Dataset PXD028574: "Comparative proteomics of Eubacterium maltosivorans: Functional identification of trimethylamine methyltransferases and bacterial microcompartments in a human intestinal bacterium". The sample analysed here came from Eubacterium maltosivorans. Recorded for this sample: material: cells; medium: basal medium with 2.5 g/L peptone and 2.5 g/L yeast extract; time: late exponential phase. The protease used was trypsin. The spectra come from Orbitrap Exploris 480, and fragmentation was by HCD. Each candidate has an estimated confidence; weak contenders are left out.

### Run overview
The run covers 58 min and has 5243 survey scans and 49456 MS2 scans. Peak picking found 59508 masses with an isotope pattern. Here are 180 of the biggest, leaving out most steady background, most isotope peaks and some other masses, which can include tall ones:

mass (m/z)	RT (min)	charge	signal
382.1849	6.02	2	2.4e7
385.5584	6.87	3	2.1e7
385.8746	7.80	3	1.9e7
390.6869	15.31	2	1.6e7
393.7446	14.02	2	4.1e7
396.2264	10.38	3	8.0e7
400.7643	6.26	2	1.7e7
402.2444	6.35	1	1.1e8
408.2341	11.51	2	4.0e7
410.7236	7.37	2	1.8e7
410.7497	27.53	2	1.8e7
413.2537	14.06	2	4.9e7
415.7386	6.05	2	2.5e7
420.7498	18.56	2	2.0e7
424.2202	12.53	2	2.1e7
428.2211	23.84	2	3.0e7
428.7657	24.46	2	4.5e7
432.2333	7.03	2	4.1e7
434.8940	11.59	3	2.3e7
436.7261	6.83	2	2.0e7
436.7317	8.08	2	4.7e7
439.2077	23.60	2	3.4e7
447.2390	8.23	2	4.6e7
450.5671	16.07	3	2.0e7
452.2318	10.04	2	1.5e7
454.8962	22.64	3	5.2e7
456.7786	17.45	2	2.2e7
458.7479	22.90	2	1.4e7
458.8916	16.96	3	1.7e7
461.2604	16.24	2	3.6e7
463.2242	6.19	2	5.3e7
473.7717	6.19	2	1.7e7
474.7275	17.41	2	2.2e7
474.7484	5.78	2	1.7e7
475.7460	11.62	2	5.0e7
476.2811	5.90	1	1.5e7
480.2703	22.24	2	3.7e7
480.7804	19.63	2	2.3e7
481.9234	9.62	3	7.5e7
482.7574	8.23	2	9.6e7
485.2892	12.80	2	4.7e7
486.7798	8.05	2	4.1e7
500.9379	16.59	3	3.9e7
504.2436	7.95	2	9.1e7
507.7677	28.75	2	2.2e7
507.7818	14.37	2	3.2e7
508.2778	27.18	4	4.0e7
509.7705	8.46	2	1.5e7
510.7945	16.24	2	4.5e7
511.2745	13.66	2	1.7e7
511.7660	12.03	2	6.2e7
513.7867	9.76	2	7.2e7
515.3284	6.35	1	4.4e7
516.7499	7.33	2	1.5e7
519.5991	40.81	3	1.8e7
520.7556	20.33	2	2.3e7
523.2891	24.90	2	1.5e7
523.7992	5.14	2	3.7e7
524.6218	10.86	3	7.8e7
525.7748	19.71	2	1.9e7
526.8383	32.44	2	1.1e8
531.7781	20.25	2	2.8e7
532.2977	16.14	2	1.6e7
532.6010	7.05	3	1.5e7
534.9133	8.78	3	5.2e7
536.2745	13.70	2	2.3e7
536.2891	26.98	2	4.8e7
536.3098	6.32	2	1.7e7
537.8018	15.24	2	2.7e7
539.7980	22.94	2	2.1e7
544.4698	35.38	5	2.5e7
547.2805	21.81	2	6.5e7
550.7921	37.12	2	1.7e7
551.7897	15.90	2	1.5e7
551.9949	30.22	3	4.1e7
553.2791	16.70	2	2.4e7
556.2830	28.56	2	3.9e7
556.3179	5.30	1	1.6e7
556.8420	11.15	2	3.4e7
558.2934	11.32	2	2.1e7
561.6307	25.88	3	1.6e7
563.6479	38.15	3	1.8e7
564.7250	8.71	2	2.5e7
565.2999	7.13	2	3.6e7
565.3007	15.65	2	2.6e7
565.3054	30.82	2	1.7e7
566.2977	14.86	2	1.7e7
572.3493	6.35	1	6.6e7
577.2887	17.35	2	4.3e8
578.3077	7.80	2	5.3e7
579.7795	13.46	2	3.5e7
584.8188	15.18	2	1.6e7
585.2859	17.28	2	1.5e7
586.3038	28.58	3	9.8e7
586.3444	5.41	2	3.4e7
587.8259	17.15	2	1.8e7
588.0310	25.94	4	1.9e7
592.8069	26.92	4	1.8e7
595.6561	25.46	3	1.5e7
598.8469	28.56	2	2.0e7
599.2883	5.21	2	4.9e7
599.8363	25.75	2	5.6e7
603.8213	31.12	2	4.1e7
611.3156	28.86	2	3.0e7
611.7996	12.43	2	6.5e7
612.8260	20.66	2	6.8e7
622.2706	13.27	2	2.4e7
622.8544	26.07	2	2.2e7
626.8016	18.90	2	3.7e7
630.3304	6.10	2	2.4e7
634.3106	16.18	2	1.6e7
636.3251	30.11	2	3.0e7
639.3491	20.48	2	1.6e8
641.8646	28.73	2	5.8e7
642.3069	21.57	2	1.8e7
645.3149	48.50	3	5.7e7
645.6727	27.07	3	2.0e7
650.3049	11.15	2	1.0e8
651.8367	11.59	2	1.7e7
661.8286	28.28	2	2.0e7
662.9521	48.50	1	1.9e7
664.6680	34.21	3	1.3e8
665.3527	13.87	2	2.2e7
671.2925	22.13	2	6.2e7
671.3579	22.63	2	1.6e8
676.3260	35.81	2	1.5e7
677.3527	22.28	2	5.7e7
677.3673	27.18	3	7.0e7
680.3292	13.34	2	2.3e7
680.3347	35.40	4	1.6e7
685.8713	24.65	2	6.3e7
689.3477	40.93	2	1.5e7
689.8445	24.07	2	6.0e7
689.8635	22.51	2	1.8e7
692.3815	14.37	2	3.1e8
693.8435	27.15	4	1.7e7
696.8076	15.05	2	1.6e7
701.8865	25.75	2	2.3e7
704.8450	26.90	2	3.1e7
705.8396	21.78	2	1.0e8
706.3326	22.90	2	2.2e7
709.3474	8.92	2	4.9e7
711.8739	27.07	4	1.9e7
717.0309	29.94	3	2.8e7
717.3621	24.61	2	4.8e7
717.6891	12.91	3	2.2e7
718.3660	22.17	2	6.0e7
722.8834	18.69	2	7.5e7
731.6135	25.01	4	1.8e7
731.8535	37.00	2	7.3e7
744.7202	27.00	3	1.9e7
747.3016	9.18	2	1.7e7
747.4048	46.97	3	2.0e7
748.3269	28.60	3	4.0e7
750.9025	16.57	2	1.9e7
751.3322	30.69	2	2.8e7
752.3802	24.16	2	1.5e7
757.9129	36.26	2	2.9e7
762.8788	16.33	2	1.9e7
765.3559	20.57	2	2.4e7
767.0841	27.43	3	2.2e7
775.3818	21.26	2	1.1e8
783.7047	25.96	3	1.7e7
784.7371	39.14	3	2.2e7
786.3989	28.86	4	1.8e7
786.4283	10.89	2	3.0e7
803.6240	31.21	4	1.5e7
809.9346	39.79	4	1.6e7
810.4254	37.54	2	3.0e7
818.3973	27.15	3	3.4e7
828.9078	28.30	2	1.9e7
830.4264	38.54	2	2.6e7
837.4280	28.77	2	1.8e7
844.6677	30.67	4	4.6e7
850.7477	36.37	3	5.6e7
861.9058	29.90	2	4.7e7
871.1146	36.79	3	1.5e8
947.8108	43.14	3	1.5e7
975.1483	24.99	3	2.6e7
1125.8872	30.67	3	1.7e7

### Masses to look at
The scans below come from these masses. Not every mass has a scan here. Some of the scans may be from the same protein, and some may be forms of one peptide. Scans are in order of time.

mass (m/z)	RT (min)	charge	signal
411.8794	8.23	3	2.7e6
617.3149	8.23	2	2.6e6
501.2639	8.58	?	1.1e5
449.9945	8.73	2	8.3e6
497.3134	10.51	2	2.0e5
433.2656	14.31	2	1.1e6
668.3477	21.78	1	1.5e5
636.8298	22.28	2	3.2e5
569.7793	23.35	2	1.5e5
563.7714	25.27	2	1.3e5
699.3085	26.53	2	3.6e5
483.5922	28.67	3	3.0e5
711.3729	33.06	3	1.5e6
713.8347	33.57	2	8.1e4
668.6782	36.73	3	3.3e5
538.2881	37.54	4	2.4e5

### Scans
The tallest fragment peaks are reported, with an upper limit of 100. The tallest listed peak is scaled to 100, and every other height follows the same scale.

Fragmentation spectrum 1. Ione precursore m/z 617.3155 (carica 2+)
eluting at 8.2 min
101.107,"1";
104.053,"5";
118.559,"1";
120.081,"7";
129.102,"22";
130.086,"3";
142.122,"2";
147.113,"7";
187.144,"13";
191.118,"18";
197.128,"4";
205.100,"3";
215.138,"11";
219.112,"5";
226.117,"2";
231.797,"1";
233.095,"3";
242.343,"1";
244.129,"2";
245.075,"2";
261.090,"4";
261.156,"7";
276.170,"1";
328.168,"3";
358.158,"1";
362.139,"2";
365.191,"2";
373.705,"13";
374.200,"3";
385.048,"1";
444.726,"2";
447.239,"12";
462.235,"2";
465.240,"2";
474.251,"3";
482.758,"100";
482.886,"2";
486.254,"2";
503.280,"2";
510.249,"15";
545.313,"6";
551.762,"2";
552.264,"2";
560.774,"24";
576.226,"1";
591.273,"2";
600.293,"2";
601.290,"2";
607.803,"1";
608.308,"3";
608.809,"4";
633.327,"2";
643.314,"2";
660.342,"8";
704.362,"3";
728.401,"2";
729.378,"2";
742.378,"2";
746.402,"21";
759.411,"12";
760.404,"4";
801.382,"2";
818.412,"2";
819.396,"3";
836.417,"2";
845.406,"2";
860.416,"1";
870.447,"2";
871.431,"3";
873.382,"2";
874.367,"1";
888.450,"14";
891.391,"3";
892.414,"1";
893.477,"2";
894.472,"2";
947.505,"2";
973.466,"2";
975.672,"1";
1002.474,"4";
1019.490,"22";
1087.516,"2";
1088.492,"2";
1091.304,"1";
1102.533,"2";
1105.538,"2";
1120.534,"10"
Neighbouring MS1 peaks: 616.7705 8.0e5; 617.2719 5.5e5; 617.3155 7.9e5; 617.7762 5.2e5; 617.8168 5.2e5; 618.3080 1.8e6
Peak labels: 147.11 = y1 | 261.16 = y2 | 545.31 = y4 | 660.34 = y5 | 759.41 = y6 | 888.45 = y7 | 444.73 = y7(2+) | 1019.49 = y8 | 510.25 = y8(2+) | 1120.53 = y9 | 560.77 = y9(2+) | 215.14 = b2 | 845.41 = b7 | 973.47 = b8 | 1087.52 = b9 | 129.10 = y1-H2O | 130.09 = y1-NH3 | 244.13 = y2-NH3 | 643.31 = y5-NH3 | 742.38 = y6-NH3 | 870.45 = y7-H2O | 871.43 = y7-NH3 | 1002.47 = y8-NH3 | 1102.53 = y9-H2O | 551.76 = y9-H2O(2+) | 552.26 = y9-NH3(2+) | 197.13 = b2-H2O | 328.17 = b3-H2O | 187.14 = a2 | 608.31 = precursor-H2O(2+) | 608.81 = precursor-NH3(2+) | 205.10 = internal TM-CO | 233.10 = internal TM | 261.09 = internal ME | 362.14 = internal TME | 101.11 = immonium K | 104.05 = immonium M
Interpretation: ITMEVDRQNK, 99%
Source protein: Prephenate dehydrogenase (CPZ25_013970, A0A4P9CC05)

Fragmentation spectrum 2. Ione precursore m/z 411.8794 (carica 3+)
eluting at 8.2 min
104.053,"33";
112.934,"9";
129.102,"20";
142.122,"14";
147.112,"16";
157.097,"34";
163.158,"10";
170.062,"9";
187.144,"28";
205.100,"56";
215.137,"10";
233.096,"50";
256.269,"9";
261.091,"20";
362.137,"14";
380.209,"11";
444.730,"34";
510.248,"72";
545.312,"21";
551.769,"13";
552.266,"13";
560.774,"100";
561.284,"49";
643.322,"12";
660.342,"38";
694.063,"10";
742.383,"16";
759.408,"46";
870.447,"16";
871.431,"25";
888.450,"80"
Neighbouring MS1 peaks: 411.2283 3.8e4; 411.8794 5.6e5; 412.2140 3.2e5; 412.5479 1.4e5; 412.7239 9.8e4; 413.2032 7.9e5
The same neutral mass as scan 1, at another charge and at about the same time. Shared peaks include that scan's y1, y4, y5, y6, y7, y7(2+), y8(2+) and y9(2+).
Peak labels: 147.11 = y1 | 545.31 = y4 | 660.34 = y5 | 759.41 = y6 | 380.21 = y6(2+) | 888.45 = y7 | 444.73 = y7(2+) | 510.25 = y8(2+) | 560.77 = y9(2+) | 215.14 = b2 | 129.10 = y1-H2O | 643.32 = y5-NH3 | 742.38 = y6-NH3 | 870.45 = y7-H2O | 871.43 = y7-NH3 | 551.77 = y9-H2O(2+) | 552.27 = y9-NH3(2+) | 187.14 = a2 | 205.10 = internal TM-CO | 233.10 = internal TM | 261.09 = internal ME | 362.14 = internal TME | 104.05 = immonium M
Interpretation: ITMEVDRQNK, 99%
Source protein: Prephenate dehydrogenase (CPZ25_013970, A0A4P9CC05)

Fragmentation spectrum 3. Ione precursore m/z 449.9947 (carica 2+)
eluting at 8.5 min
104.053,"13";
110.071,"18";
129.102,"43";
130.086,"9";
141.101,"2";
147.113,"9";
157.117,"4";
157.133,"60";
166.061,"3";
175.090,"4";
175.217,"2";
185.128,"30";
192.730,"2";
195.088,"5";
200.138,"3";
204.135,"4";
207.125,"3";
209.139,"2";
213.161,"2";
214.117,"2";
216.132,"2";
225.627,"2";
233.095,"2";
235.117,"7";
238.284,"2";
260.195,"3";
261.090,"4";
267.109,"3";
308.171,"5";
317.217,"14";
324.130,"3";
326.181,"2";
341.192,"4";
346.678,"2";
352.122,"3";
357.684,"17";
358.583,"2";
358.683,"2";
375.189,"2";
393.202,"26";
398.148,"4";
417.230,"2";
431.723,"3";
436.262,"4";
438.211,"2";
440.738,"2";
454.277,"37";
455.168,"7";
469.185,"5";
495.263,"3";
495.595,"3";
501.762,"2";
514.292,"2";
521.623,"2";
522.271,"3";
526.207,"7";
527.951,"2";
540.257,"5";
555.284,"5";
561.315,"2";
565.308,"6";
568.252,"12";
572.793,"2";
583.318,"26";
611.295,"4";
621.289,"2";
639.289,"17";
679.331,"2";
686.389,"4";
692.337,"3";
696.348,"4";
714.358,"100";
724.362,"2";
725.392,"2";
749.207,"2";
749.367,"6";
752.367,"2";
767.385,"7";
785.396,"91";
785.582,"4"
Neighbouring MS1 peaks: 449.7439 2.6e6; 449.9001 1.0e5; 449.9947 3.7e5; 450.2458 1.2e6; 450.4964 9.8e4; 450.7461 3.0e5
Peak labels: none
Interpretation: none found

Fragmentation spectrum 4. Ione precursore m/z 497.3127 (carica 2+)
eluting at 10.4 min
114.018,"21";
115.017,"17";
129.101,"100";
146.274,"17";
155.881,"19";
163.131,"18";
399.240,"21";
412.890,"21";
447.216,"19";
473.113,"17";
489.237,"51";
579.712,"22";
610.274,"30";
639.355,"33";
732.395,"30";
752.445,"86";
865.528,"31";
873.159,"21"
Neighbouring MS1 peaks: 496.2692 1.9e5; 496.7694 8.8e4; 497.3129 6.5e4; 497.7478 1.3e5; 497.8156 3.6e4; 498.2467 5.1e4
Peak labels: 639.36 = y5 | 752.45 = y6 | 865.53 = y7
Interpretation: KLLVDHLR, 90%
Source protein: Prephenate dehydrogenase (CPZ25_013970, A0A4P9CC05)

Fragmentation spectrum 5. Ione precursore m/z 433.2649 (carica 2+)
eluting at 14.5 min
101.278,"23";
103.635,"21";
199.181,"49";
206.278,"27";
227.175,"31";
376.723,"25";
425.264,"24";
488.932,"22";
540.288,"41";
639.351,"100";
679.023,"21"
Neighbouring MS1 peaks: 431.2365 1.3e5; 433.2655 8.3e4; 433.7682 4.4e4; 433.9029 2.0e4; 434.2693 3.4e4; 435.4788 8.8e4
Peak labels: 425.26 = y3 | 540.29 = y4 | 639.35 = y5 | 376.72 = y6(2+) | 227.18 = b2 | 199.18 = a2
Interpretation: LLVDHLR, 99%
Source protein: Prephenate dehydrogenase (CPZ25_013970, A0A4P9CC05)

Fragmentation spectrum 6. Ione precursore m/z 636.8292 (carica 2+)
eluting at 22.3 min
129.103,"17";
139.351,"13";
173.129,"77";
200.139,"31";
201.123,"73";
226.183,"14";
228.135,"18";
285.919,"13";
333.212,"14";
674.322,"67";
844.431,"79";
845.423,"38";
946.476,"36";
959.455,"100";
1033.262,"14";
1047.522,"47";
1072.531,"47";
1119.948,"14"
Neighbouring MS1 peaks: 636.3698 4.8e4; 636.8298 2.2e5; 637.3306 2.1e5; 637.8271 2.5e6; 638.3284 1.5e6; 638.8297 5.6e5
Peak labels: 674.32 = y5 | 844.43 = y7 | 959.46 = y8 | 1072.53 = y9 | 201.12 = b2 | 173.13 = a2 | 200.14 = internal LN-CO | 228.14 = internal LN
Interpretation: SLLDGLNEQQR, 90%
Source protein: ATP-dependent DNA helicase (pcrA, A0A4P9CBN4)

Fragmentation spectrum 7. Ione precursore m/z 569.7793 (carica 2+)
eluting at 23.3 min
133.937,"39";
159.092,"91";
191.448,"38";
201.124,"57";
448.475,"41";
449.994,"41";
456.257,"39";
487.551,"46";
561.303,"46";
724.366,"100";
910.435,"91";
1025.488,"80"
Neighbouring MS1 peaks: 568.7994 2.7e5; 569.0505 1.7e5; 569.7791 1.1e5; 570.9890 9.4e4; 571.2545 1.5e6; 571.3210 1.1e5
Peak labels: 724.37 = y6 | 910.44 = y7 | 1025.49 = y8 | 201.12 = a2 | 159.09 = immonium W
Interpretation: LDWNQTSFK, 90%
Source protein: Methionyl-tRNA formyltransferase (fmt, A0A4V1GLU7)

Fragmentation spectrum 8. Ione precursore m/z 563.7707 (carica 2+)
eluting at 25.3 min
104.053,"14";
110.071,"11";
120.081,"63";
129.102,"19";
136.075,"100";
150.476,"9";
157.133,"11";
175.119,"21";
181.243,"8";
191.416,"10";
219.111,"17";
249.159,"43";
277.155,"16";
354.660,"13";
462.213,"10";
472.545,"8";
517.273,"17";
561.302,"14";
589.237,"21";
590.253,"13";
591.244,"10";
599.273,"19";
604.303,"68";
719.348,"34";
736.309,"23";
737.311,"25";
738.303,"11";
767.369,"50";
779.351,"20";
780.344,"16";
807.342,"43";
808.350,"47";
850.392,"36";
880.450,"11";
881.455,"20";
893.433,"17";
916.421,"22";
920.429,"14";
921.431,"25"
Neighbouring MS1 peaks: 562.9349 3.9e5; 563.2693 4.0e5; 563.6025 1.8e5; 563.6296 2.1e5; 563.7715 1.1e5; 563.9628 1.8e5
Peak labels: 175.12 = y1 | 719.35 = y6 | 850.39 = y7 | 277.16 = b2 | 249.16 = a2 | 104.05 = immonium M | 136.08 = immonium Y
Interpretation: LYMSWAAER, 50%
Source protein: ATP-dependent DNA helicase (pcrA, A0A4P9CBN4), if the peptide is right

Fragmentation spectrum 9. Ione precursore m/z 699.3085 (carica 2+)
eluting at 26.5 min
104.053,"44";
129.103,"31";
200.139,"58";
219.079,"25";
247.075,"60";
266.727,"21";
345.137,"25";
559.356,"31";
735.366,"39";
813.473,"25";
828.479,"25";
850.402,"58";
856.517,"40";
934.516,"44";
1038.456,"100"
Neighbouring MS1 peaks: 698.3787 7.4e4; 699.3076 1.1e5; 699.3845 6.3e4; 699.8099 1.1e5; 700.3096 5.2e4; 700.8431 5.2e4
Peak labels: 735.37 = y7 | 850.40 = y8 | 1038.46 = y10 | 247.08 = b2 | 129.10 = y1-H2O | 200.14 = y2-H2O | 219.08 = a2 | 104.05 = immonium M
Interpretation: MDIGMDTGDMLAK, 90%
Source protein: Methionyl-tRNA formyltransferase (fmt, A0A4V1GLU7)

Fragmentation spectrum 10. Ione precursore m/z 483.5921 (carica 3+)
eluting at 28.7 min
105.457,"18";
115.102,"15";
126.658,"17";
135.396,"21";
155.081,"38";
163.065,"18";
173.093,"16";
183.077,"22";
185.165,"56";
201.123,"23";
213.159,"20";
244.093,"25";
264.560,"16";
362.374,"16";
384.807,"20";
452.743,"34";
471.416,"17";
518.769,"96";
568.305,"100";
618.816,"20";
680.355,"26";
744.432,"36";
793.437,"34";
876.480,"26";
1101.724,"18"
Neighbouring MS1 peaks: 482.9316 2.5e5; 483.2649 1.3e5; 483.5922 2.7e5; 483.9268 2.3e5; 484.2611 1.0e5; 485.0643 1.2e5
Peak labels: 680.36 = y5 | 793.44 = y6 | 518.77 = y8(2+) | 568.31 = y9(2+) | 452.74 = y7-NH3(2+) | 183.08 = b2-H2O | 173.09 = a2 | 185.17 = internal LV-CO | 213.16 = internal LV | 244.09 = internal DQ
Interpretation: EALVDQIEKFEK, 90%
Source protein: Prephenate dehydrogenase (CPZ25_013970, A0A4P9CC05)

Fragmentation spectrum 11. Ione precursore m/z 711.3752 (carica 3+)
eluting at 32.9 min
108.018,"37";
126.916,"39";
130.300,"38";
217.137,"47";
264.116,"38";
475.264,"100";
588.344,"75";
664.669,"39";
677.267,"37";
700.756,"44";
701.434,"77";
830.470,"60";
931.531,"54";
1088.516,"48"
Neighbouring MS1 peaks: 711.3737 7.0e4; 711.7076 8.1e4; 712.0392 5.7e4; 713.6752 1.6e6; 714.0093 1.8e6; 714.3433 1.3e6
Peak labels: 475.26 = y4 | 588.34 = y5 | 701.43 = y6 | 830.47 = y7 | 931.53 = y8 | 1088.52 = b10
Interpretation: KMIQAEDSQGLTEILSNVR, 90%
Source protein: Prephenate dehydrogenase (CPZ25_013970, A0A4P9CC05)

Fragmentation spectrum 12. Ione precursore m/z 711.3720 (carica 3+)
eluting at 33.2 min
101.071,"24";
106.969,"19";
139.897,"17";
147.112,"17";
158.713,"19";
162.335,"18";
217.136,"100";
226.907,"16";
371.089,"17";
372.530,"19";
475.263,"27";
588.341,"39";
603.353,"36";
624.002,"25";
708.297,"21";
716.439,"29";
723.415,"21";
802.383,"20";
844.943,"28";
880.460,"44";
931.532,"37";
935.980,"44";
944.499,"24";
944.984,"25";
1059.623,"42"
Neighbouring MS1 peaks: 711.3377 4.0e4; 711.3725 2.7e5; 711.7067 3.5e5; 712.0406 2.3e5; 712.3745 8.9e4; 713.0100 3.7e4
Peak labels: 147.11 = y1 | 603.35 = y5 | 716.44 = y6 | 1059.62 = y9 | 844.94 = y15(2+) | 880.46 = y16(2+) | 944.50 = y17(2+) | 935.98 = y17-NH3(2+) | 217.14 = a2 | 101.07 = immonium Q
Interpretation: MIQAEDSQGLTEILSNVRK, 90%
Source protein: Prephenate dehydrogenase (CPZ25_013970, A0A4P9CC05)

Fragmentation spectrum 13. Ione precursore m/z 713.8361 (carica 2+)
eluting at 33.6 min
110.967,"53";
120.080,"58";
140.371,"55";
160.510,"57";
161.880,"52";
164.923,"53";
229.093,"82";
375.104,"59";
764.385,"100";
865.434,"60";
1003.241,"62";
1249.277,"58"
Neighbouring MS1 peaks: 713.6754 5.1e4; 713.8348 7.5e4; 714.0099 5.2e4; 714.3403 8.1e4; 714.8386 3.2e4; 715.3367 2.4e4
Peak labels: 764.39 = y6 | 865.43 = y7 | 229.09 = b2 | 120.08 = immonium F
Interpretation: NNFWTPEDYLK, 85%
Source protein: ATP-dependent DNA helicase (pcrA, A0A4P9CBN4)

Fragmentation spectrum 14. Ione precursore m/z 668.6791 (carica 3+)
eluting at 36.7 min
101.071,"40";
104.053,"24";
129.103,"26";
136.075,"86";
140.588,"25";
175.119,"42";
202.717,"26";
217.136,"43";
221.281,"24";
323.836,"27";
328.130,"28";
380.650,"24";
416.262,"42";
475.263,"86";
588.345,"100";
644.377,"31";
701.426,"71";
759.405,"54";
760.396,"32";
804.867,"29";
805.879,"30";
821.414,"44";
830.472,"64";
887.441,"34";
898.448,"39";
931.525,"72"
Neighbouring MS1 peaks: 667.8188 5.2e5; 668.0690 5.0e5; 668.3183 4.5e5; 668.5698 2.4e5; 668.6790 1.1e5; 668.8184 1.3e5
Against scan 11, this peptide measures about 128.09 Da lighter. The peaks in common include scan 11's y4, y5, y6, y7 and y8.
Peak labels: 175.12 = y1 | 475.26 = y4 | 588.35 = y5 | 701.43 = y6 | 830.47 = y7 | 931.53 = y8 | 217.14 = a2 | 101.07 = immonium Q | 104.05 = immonium M
Interpretation: MIQAEDSQGLTEILSNVR, 90%
Source protein: Prephenate dehydrogenase (CPZ25_013970, A0A4P9CC05)

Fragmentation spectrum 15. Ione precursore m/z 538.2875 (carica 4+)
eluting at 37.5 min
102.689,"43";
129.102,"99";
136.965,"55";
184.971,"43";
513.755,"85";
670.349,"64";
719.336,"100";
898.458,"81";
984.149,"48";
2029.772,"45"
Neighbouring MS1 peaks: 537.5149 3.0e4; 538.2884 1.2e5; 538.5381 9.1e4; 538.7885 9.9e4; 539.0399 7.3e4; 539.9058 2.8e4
Peak labels: 719.34 = y7 | 513.76 = y10(2+) | 670.35 = b6 | 898.46 = b8 | 129.10 = a2
Interpretation: GVLREDLDLILGHPMAGSEK, 60%
Source protein: Prephenate dehydrogenase (CPZ25_013970, A0A4P9CC05), if the peptide is right

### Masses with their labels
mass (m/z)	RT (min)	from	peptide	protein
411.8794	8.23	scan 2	ITMEVDRQNK	Prephenate dehydrogenase (A0A4P9CC05)
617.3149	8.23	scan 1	ITMEVDRQNK	Prephenate dehydrogenase (A0A4P9CC05)
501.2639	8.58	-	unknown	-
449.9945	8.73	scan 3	unknown	-
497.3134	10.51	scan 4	KLLVDHLR	Prephenate dehydrogenase (A0A4P9CC05)
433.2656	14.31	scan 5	LLVDHLR	Prephenate dehydrogenase (A0A4P9CC05)
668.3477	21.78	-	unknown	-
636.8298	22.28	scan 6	SLLDGLNEQQR	pcrA
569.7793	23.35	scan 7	LDWNQTSFK	fmt
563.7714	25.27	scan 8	LYMSWAAER (only a guess)	pcrA, if the peptide is right
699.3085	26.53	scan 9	MDIGMDTGDMLAK	fmt
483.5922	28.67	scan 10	EALVDQIEKFEK	Prephenate dehydrogenase (A0A4P9CC05)
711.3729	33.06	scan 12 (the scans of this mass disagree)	MIQAEDSQGLTEILSNVRK	Prephenate dehydrogenase (A0A4P9CC05)
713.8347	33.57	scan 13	NNFWTPEDYLK	pcrA
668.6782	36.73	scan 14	MIQAEDSQGLTEILSNVR	Prephenate dehydrogenase (A0A4P9CC05)
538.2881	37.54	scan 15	GVLREDLDLILGHPMAGSEK (uncertain)	Prephenate dehydrogenase (A0A4P9CC05), if the peptide is right

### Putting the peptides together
- Scans 1, 2, 4, 5, 10, 11, 12 and 14: 7 peptides of Prephenate dehydrogenase (CPZ25_013970, A0A4P9CC05). These scans cover residues 106-113, 243-254, 261-280 and 283-292 of its 300 residues. Scan 15 may belong here too.
- Scans 6 and 13: 2 peptides of ATP-dependent DNA helicase (pcrA, A0A4P9CBN4). These scans cover residues 2-12 and 148-158 of its 734 residues. Scan 8 may belong here too.
- Scans 7 and 9: 2 peptides of Methionyl-tRNA formyltransferase (fmt, A0A4V1GLU7). These scans cover residues 141-153 and 214-222 of its 313 residues.